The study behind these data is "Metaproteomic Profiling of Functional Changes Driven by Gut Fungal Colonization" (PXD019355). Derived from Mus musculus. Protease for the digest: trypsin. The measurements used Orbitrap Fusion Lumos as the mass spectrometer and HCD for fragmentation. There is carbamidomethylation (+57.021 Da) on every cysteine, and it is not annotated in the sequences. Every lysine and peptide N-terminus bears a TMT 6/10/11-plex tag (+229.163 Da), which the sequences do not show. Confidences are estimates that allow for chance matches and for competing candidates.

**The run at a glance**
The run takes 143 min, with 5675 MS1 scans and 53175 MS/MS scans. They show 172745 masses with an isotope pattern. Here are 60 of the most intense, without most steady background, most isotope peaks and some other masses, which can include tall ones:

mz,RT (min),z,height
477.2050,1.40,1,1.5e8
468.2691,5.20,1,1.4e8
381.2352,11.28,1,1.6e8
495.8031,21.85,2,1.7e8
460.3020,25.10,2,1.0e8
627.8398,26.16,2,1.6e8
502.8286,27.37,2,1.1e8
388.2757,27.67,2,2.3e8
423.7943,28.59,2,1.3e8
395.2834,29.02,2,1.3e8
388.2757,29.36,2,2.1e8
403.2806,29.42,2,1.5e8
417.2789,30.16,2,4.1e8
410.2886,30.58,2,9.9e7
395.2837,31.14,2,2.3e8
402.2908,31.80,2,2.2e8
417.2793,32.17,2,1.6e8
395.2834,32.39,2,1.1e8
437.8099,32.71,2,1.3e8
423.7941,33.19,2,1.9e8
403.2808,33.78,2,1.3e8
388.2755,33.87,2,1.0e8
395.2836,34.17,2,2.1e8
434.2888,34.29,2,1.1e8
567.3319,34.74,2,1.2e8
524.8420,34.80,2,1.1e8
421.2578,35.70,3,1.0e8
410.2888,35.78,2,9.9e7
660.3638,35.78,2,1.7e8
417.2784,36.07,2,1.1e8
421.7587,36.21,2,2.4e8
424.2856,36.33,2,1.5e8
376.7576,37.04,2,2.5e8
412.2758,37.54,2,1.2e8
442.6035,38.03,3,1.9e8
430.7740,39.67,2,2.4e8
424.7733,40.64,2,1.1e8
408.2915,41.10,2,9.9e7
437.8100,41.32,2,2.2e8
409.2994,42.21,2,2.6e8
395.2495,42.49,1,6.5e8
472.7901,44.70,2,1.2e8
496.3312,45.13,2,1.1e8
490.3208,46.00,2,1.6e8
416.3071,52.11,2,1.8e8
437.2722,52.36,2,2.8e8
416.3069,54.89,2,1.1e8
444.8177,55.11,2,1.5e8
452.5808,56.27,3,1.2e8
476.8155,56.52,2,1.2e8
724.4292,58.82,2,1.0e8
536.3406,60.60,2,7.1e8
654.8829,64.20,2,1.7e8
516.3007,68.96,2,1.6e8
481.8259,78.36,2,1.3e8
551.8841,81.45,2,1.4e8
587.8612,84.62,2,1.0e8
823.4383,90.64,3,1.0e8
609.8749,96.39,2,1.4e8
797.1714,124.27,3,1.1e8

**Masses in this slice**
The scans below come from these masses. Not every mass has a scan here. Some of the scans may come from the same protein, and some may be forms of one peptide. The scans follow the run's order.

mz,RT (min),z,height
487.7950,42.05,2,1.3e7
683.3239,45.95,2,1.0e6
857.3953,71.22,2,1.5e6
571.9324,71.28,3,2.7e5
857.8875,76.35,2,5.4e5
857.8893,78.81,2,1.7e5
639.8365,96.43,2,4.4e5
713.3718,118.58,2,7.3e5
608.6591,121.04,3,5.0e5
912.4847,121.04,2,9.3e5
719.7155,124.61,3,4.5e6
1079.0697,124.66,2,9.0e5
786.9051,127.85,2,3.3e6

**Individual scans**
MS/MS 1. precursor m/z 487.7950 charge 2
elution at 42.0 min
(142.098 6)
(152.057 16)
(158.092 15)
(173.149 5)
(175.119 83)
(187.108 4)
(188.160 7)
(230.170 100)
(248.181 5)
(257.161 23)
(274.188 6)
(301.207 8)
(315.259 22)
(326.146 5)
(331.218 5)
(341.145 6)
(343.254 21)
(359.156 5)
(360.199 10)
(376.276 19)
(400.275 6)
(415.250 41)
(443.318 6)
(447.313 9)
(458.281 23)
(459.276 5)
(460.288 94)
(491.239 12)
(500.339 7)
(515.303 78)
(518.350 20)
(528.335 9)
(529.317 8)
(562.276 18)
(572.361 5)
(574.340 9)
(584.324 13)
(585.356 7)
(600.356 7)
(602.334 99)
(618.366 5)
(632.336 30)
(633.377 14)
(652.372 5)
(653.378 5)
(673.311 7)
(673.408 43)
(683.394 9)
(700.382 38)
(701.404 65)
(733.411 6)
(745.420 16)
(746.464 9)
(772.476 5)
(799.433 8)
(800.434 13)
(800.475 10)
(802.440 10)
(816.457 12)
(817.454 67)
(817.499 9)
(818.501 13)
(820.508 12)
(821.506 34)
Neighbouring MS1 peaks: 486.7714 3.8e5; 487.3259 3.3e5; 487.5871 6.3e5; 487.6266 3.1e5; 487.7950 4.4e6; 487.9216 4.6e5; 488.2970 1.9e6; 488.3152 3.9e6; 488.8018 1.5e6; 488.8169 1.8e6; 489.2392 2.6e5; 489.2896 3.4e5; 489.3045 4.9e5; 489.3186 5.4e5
Assignment: IGDSVVR
Confidence in the match: confident, 99%
From: Galectin-4 (Lgals4, Q8K419)
Annotation: y1-NH3 158.092, y1 175.119, int(SV) 187.108, cleaved tag 230.170, y2-NH3 257.161, y2 274.188, a1 315.259, b1 343.254, int(GDSV) 359.156, b2 400.275, y4 460.288, b3 515.303, a4 574.340, b4-H2O 584.324, b4 602.334, y6 632.336, a5 673.408, b5-H2O 683.394, b5 701.404, a6 772.476, b6 800.475

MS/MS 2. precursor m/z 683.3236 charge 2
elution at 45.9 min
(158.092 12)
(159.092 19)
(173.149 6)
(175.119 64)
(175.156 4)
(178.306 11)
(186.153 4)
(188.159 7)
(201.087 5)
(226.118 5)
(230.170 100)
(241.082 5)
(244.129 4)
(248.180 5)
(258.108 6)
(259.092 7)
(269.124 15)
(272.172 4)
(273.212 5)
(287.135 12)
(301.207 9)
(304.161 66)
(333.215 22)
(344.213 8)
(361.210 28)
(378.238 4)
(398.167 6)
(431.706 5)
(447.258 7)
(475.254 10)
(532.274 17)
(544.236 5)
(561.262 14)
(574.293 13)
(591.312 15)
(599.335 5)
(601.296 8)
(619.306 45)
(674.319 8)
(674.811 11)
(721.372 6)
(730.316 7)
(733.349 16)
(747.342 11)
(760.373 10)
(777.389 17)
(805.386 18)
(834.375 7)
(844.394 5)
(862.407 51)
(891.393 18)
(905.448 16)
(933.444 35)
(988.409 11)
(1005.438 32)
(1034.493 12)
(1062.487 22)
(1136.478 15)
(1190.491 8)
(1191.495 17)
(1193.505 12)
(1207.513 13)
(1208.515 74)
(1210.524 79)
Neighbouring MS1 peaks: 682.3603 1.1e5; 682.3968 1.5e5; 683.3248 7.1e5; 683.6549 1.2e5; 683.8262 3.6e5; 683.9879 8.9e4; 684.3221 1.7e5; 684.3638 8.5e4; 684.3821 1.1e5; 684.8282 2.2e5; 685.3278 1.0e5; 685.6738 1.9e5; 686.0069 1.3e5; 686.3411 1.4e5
Assignment: MNGSWGAEER
Confidence in the match: confident, 99%
From: Galectin-4 (Lgals4, Q8K419)
Annotation: y1-NH3 158.092, imm. W 159.092, y1 175.119, int(AE) 201.087, cleaved tag 230.170, int(EE-H2O) 241.082, int(GAE) 258.108, int(EE) 259.092, y2-NH3 287.135, y2 304.161, a1 333.215, b1 361.210, a2 447.258, b2 475.254, b3 532.274, y5-NH3 544.236, y5 561.262, a4 591.312, b4-H2O 601.296, b4 619.306, prec-H2O++ 674.319, prec-NH3++ 674.811, y6-NH3 730.316, y6 747.342, a5 777.389, b5 805.386, y7 834.375, b6-H2O 844.394, b6 862.407, y8 891.393, a7 905.448, b7 933.444, y9-NH3 988.409, y9 1005.438, a8 1034.493, b8 1062.487

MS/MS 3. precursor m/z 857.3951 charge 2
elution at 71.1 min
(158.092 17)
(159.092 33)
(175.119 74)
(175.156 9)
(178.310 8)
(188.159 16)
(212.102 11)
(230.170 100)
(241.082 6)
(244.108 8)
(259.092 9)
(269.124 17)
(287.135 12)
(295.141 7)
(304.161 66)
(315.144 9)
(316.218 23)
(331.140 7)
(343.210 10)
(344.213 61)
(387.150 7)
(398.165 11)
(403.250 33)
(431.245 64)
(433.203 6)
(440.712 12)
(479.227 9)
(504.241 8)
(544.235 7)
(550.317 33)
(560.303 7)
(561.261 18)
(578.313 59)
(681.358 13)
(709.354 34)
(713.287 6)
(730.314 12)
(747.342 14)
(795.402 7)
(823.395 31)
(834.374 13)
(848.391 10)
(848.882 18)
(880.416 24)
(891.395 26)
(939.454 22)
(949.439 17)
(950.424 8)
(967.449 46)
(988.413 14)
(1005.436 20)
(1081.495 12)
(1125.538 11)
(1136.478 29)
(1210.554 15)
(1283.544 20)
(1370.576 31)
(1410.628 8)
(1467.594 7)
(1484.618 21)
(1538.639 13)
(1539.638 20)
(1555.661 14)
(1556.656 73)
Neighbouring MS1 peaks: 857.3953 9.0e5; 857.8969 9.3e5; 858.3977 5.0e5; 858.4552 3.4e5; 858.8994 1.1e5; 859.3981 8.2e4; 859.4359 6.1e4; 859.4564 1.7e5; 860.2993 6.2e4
Relative to scan 2, the neutral mass is about 348.14 Da heavier. Recurring here: that scan's y1, y2, y5, y6, y7, y8 and y9. Shifted by that mass: scan 2's b1 to 709.354 (b4 here), b2 to 823.395 (b5 here), b3 to 880.416 (b6 here), b4 to 967.449 (b7 here), b6 to 1210.554 (b9 here).
Assignment: NSFMNGSWGAEER
Confidence in the match: confident, 99%
From: Galectin-4 (Lgals4, Q8K419)
Annotation: y1-NH3 158.092, imm. W 159.092, y1 175.119, cleaved tag 230.170, int(EE-H2O) 241.082, int(WG) 244.108, int(EE) 259.092, y2-NH3 287.135, y2 304.161, int(WGA) 315.144, a1 316.218, int(GSW) 331.140, b1 344.213, int(GAEE) 387.150, a2 403.250, b2 431.245, y3 433.203, y4 504.241, y5-NH3 544.235, a3 550.317, b3-H2O 560.303, y5 561.261, b3 578.313, a4 681.358, b4 709.354, y6-NH3 730.314, y6 747.342, a5 795.402, b5 823.395, y7 834.374, prec-H2O++ 848.391, prec-NH3++ 848.882, b6 880.416, y8 891.395, a7 939.454, b7-H2O 949.439, b7-NH3 950.424, b7 967.449, y9-NH3 988.413, y9 1005.436, y10 1136.478, b9 1210.554, y11 1283.544, y12 1370.576, b11 1410.628

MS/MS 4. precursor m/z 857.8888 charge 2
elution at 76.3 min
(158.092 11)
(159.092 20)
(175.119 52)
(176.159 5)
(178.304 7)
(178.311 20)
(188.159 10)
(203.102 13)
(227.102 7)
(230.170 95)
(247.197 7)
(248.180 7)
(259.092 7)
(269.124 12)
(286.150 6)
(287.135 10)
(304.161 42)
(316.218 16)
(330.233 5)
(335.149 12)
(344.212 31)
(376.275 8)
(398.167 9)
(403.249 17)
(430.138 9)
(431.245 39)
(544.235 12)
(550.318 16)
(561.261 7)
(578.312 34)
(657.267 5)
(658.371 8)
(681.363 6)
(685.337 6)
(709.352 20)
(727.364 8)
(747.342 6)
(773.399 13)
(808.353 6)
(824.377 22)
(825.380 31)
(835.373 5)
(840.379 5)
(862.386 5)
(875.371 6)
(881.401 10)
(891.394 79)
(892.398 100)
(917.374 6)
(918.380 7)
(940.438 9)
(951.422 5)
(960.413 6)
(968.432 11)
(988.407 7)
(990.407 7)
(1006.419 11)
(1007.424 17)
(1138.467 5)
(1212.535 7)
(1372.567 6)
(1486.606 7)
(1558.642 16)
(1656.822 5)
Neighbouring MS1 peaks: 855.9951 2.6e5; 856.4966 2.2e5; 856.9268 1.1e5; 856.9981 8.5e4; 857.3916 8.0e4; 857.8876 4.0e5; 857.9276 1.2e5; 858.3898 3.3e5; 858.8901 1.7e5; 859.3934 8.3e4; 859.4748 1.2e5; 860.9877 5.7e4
Compared with scan 3, the neutral mass is about 0.99 Da heavier. Recurring here: that scan's b2, b3, b4, y1, y2, y5, y6 and y8. Shifted by that mass: that scan's b5 to 824.377, b6 to 881.401, b7 to 968.432, y9 to 1006.419.
Assignment: NSFMN[Deamidated]GSWGAEER
Confidence in the match: confident, 99%
From: Galectin-4 (Lgals4, Q8K419)
Annotation: y1-NH3 158.092, imm. W 159.092, y1 175.119, cleaved tag 230.170, int(EE) 259.092, y2-H2O 286.150, y2-NH3 287.135, y2 304.161, a1 316.218, b1 344.212, a2 403.249, b2 431.245, y5-NH3 544.235, a3 550.318, y5 561.261, b3 578.312, b4 709.352, y6 747.342, b5 824.377, b6 881.401, y8 891.394, a7 940.438, b7 968.432, y9-H2O 988.407, y9 1006.419

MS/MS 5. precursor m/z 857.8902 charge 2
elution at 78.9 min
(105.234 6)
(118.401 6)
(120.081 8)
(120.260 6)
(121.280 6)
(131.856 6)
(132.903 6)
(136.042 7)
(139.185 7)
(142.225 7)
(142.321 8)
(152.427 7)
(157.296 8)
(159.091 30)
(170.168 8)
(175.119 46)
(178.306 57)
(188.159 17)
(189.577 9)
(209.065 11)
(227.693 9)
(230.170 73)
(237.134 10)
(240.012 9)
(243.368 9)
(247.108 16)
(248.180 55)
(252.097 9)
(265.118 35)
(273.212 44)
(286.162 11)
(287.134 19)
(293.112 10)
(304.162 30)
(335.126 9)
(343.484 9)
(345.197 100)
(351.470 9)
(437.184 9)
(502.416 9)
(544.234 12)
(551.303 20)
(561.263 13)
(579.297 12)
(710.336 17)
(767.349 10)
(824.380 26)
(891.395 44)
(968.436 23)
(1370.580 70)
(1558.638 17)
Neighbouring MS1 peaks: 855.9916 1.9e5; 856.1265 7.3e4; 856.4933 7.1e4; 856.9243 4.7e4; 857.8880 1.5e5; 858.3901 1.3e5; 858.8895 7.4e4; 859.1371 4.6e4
The same precursor as scan 4, but 3 min later. A modification may sit on another residue here, which would move the fragments between the two sites. The peaks in common include that scan's b5, b7, y1, y2, y5 and y8.
Assignment: N[Deamidated]SFMNGSWGAEER
Confidence in the match: confident, 99%
From: Galectin-4 (Lgals4, Q8K419)
Annotation: imm. F 120.081, imm. W 159.091, y1 175.119, cleaved tag 230.170, y2-NH3 287.134, y2 304.162, b1 345.197, y5-NH3 544.234, a3 551.303, y5 561.263, b3 579.297, b4 710.336, b5 824.380, y8 891.395, b7 968.436, y12 1370.580

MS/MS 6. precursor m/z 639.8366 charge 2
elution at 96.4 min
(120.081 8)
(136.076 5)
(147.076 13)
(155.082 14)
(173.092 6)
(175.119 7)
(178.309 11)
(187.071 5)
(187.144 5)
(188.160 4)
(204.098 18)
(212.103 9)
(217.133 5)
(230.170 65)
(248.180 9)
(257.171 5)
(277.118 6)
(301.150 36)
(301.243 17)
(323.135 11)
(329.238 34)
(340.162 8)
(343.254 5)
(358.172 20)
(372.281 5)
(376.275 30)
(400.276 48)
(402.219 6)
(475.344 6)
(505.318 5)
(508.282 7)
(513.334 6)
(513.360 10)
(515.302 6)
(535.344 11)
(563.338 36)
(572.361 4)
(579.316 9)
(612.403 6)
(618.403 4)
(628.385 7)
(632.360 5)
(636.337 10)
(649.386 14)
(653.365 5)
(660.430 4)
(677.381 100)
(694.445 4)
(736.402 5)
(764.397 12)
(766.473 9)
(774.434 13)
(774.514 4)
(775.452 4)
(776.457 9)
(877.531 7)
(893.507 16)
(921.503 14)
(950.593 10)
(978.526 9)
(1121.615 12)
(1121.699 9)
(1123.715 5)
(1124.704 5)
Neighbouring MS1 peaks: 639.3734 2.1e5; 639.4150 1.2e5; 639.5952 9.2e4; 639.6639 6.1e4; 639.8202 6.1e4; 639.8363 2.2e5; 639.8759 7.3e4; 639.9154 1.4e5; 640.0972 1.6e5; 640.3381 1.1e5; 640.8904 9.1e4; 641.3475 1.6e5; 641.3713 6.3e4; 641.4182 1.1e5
Assignment: VAYNPFGPGQ
Confidence in the match: confident, 99%
From: Galectin-4 (Lgals4, Q8K419) (or a close relative)
Annotation: imm. F 120.081, imm. Y 136.076, y1 147.076, int(GP) 155.082, y2-NH3 187.071, y2 204.098, int(NP) 212.103, cleaved tag 230.170, y3 301.150, a1 301.243, b1 329.238, y4-H2O 340.162, y4 358.172, a2 372.281, b2 400.276, a3 535.344, b3 563.338, a4 649.386, b4 677.381, b5 774.434, a6 893.507, b6 921.503, b7 978.526

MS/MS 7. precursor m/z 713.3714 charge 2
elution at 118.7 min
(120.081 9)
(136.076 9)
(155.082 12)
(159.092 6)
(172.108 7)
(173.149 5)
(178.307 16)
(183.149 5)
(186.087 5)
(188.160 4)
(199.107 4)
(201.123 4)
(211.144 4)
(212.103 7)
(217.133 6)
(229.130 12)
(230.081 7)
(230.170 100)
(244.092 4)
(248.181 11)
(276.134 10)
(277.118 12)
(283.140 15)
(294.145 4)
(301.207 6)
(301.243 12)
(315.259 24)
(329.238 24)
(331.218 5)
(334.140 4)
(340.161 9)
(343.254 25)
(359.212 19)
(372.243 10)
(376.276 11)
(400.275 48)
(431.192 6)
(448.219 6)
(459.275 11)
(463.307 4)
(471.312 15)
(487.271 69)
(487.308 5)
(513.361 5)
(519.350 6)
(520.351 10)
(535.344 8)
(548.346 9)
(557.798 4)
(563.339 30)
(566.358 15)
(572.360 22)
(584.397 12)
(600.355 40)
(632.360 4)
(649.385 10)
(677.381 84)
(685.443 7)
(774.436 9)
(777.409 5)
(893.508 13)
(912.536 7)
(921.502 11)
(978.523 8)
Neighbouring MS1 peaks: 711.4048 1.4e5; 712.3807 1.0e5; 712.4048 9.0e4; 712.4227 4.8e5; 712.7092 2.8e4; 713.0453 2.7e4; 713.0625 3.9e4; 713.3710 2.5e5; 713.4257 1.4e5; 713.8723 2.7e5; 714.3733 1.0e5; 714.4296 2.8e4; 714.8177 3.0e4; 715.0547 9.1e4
Relative to scan 6, the neutral mass is about 147.07 Da heavier. Shared peaks include scan 6's b1, b2, b3, b4, b5, b6 and b7. Shifted by that mass: that scan's y1 to 294.145 (y2 here), y3 to 448.219 (y4 here).
Assignment: VAYNPFGPGQF
Confidence in the match: confident, 99%
From: Galectin-4 (Lgals4, Q8K419) (or a close relative)
Annotation: imm. F 120.081, imm. Y 136.076, int(GPG) 212.103, cleaved tag 230.170, y2-H2O 276.134, y2-NH3 277.118, int(PGQ) 283.140, y2 294.145, a1 301.243, b1 329.238, y3-NH3 334.140, int(GPGQ) 340.161, b2 400.275, y4-NH3 431.192, y4 448.219, a3 535.344, b3 563.339, a4 649.385, b4 677.381, b5 774.436, a6 893.508, b6 921.502, b7 978.523

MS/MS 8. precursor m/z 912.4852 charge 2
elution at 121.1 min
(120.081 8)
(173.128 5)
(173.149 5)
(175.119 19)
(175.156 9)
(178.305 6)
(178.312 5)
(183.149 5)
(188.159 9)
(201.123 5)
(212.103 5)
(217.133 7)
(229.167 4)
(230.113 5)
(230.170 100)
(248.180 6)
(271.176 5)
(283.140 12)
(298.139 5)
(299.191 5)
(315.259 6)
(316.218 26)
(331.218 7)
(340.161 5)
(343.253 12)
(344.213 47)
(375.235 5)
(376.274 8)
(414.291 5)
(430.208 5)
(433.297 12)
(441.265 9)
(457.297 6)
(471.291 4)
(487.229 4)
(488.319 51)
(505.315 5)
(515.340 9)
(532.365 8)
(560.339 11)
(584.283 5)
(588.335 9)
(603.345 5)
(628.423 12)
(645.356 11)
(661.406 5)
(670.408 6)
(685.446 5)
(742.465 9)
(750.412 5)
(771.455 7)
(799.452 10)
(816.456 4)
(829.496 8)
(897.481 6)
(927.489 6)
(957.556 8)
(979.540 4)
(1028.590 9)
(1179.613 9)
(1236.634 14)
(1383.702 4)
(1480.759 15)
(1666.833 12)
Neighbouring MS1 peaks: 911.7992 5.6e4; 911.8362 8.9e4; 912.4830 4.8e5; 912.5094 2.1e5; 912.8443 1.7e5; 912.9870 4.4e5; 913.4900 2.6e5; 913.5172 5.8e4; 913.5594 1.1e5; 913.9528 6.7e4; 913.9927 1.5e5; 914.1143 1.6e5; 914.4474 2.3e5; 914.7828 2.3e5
Assignment: NPFGPGQFFDLSIR
Confidence in the match: confident, 99%
From: Galectin-4 (Lgals4, Q8K419) (or a close relative)
Annotation: imm. F 120.081, int(LS-CO) 173.128, y1 175.119, int(LS) 201.123, int(GPG) 212.103, cleaved tag 230.170, y2-NH3 271.176, int(PGQ) 283.140, a1 316.218, int(GPGQ) 340.161, b1 344.213, y3 375.235, int(PGQF) 430.208, b2 441.265, y4-NH3 471.291, y4 488.319, a3 560.339, int(PFGPGQ) 584.283, b3 588.335, y5 603.345, b4 645.356, y6 750.412, y7 897.481, b7 927.489, y10 1179.613, y11 1236.634, y12 1383.702, y13 1480.759

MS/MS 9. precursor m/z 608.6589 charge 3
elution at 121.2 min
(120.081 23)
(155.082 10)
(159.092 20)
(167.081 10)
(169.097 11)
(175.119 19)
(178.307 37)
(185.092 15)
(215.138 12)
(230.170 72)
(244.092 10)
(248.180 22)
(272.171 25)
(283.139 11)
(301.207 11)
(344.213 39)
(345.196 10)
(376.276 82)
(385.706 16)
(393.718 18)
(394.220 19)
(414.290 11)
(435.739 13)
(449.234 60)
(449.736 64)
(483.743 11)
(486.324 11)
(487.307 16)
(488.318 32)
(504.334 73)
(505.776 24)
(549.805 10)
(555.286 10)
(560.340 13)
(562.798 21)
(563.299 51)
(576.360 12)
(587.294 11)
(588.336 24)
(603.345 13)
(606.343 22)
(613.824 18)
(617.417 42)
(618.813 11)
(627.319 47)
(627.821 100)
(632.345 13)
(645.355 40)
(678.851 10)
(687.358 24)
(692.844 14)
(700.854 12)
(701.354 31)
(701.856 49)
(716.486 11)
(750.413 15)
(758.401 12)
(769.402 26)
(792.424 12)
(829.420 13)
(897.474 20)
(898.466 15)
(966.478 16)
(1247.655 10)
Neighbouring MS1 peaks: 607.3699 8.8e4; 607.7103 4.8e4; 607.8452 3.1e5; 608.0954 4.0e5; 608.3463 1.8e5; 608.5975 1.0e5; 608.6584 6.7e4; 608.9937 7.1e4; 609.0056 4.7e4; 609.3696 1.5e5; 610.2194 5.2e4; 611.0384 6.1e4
Same neutral mass as scan 8, in a different charge state and at about the same time. Recurring here: that scan's b1, b3, b4, y1, y4, y5, y6 and y7.
Assignment: NPFGPGQFFDLSIR
Confidence in the match: confident, 99%
From: Galectin-4 (Lgals4, Q8K419) (or a close relative)
Annotation: imm. F 120.081, y1 175.119, cleaved tag 230.170, b1 344.213, y4 488.318, a3 560.340, b3 588.336, y5 603.345, b4 645.355, y6 750.413, y7 897.474

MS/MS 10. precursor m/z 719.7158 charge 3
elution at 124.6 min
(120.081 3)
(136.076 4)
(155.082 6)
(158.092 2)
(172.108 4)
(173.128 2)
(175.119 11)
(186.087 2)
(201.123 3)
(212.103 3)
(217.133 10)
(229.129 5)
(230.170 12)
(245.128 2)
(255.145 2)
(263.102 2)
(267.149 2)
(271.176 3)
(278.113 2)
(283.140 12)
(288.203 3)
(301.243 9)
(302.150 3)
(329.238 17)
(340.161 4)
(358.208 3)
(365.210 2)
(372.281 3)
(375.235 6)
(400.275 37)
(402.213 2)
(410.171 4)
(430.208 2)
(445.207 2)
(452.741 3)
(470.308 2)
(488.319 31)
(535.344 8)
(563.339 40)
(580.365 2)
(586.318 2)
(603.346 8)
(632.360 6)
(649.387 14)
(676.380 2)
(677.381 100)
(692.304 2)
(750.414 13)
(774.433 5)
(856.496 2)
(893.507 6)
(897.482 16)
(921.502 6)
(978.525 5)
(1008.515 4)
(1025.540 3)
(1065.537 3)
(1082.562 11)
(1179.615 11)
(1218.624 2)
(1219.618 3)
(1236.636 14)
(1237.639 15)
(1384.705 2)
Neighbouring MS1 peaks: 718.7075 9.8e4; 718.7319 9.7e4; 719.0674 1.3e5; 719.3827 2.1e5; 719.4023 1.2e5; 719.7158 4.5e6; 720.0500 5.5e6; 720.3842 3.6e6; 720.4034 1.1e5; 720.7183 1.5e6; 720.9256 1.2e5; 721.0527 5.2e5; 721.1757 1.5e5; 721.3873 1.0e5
Against scan 8, this peptide measures about 333.17 Da heavier. Recurring here: scan 8's y1, y3, y4, y5, y6, y7, y10 and y11. Shifted by that mass: scan 8's b1 to 677.381 (b4 here), b2 to 774.433 (b5 here), b3 to 921.502 (b6 here), b4 to 978.525 (b7 here).
Assignment: VAYNPFGPGQFFDLSIR
Confidence in the match: confident, 99%
From: Galectin-4 (Lgals4, Q8K419) (or a close relative)
Annotation: imm. F 120.081, imm. Y 136.076, int(GP) 155.082, y1-NH3 158.092, int(LS-CO) 173.128, y1 175.119, int(GQ) 186.087, int(LS) 201.123, int(NP) 212.103, int(PF-CO) 217.133, cleaved tag 230.170, int(PF) 245.128, int(FD) 263.102, y2-NH3 271.176, int(YN) 278.113, int(PGQ) 283.140, y2 288.203, a1 301.243, int(PFG) 302.150, b1 329.238, int(GPGQ) 340.161, y3-NH3 358.208, a2 372.281, y3 375.235, b2 400.275, int(FFD) 410.171, int(PGQF) 430.208, y4-H2O 470.308, y4 488.319, a3 535.344, b3 563.339, y5-NH3 586.318, y5 603.346, a4 649.387, b4 677.381, int(PGQFFD) 692.304, y6 750.414, b5 774.433, a6 893.507, y7 897.482, b6 921.502, b7 978.525, y8-NH3 1008.515, y8 1025.540, y9-NH3 1065.537, y9 1082.562, y10 1179.615, y11-H2O 1218.624, y11-NH3 1219.618, y11 1236.636, y11 isotope 1237.639

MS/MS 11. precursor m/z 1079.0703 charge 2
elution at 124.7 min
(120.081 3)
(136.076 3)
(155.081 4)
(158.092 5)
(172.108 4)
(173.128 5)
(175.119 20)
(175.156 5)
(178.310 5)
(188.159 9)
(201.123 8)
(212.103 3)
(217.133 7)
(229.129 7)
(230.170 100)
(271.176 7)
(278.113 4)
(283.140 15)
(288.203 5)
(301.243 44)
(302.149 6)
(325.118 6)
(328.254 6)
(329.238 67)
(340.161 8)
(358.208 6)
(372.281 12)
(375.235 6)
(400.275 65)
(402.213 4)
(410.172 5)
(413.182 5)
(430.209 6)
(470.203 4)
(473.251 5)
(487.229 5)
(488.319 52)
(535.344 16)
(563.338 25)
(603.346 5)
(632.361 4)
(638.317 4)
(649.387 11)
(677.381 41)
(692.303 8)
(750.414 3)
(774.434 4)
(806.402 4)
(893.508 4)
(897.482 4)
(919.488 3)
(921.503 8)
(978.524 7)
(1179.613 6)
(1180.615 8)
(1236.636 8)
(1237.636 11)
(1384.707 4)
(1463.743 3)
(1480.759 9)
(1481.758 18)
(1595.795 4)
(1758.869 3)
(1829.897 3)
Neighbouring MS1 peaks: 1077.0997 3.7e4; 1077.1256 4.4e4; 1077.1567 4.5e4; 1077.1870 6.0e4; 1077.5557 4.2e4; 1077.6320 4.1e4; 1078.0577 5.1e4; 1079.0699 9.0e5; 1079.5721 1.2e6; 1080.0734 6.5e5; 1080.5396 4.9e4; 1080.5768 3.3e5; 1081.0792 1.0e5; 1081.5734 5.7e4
The same neutral mass as scan 10, at another charge and at about the same time. Shared peaks include scan 10's y2, y3, y4, y5, y6, y7, y10 and y11.
Assignment: VAYNPFGPGQFFDLSIR
Confidence in the match: confident, 99%
From: Galectin-4 (Lgals4, Q8K419) (or a close relative)
Annotation: imm. F 120.081, imm. Y 136.076, int(GP) 155.081, y1-NH3 158.092, int(LS-CO) 173.128, y1 175.119, int(LS) 201.123, int(NP) 212.103, cleaved tag 230.170, y2-NH3 271.176, int(YN) 278.113, int(PGQ) 283.140, y2 288.203, a1 301.243, int(PFG) 302.149, b1 329.238, int(GPGQ) 340.161, y3-NH3 358.208, a2 372.281, y3 375.235, b2 400.275, int(FFD) 410.172, int(PGQF) 430.209, y4 488.319, a3 535.344, b3 563.338, y5 603.346, a4 649.387, b4 677.381, int(PGQFFD) 692.303, y6 750.414, b5 774.434, a6 893.508, y7 897.482, b6 921.503, b7 978.524, y10 1179.613, y10 isotope 1180.615, y11 1236.636, y11 isotope 1237.636, y13-NH3 1463.743, y13 1480.759

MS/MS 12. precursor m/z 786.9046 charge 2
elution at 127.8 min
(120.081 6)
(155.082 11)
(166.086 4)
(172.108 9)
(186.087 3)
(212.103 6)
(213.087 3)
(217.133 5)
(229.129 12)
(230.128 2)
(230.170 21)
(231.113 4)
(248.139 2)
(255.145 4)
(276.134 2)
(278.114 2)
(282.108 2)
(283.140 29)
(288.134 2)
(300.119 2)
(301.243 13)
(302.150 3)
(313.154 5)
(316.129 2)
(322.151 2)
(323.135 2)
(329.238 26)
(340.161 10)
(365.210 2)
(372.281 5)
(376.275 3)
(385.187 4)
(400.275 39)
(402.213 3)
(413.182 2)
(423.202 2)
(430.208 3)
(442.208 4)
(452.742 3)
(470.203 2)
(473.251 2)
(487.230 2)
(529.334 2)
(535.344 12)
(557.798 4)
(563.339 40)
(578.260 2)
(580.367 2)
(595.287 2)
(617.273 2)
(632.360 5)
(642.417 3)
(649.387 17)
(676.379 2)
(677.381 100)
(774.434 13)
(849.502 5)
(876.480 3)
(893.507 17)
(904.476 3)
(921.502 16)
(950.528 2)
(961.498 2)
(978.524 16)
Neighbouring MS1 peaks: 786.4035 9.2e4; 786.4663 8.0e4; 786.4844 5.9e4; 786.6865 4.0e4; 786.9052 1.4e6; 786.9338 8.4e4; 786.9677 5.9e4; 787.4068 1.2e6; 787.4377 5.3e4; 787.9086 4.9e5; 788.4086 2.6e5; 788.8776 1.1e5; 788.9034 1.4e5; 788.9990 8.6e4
Relative to scan 7, this peptide measures about 147.07 Da heavier. Recurring here: scan 7's b1, b2, b3, b4, b5, b6 and b7. Shifted by that mass: that scan's y4 to 595.287 (y5 here).
Assignment: VAYNPFGPGQFF
Confidence in the match: confident, 99%
From: Galectin-4 (Lgals4, Q8K419) (or a close relative)
Annotation: imm. F 120.081, int(GP) 155.082, y1 166.086, int(GQ) 186.087, int(NP) 212.103, cleaved tag 230.170, int(QF-CO) 248.139, int(QF) 276.134, int(YN) 278.114, int(PGQ) 283.140, a1 301.243, int(PFG) 302.150, y2 313.154, b1 329.238, int(GPGQ) 340.161, a2 372.281, b2 400.275, y3-H2O 423.202, int(PGQF) 430.208, a3 535.344, b3 563.339, y5-NH3 578.260, y5 595.287, a4 649.387, b4 677.381, b5 774.434, a6 893.507, b6-NH3 904.476, b6 921.502, a7 950.528, b7-NH3 961.498, b7 978.524

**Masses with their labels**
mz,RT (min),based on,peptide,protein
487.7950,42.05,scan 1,IGDSVVR,Lgals4
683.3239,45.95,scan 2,MNGSWGAEER,Lgals4
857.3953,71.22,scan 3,NSFMNGSWGAEER,Lgals4
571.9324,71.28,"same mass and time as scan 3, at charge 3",NSFMNGSWGAEER,Lgals4
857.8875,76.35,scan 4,NSFMN[Deamidated]GSWGAEER,Lgals4
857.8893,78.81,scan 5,N[Deamidated]SFMNGSWGAEER,Lgals4
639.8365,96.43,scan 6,VAYNPFGPGQ,Lgals4 (or a close relative)
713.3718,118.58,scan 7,VAYNPFGPGQF,Lgals4 (or a close relative)
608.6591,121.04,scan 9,NPFGPGQFFDLSIR,Lgals4 (or a close relative)
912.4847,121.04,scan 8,NPFGPGQFFDLSIR,Lgals4 (or a close relative)
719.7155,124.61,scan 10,VAYNPFGPGQFFDLSIR,Lgals4 (or a close relative)
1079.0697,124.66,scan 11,VAYNPFGPGQFFDLSIR,Lgals4 (or a close relative)
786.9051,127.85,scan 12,VAYNPFGPGQFF,Lgals4 (or a close relative)

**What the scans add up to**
- Scans 1, 2, 3, 4, 5, 6, 7, 8, 9, 10, 11 and 12: 8 peptides of Galectin-4 (Lgals4, Q8K419). These scans cover residues 245-264 and 266-282 of its 326 residues. 5 of the peptides could also come from a close relative.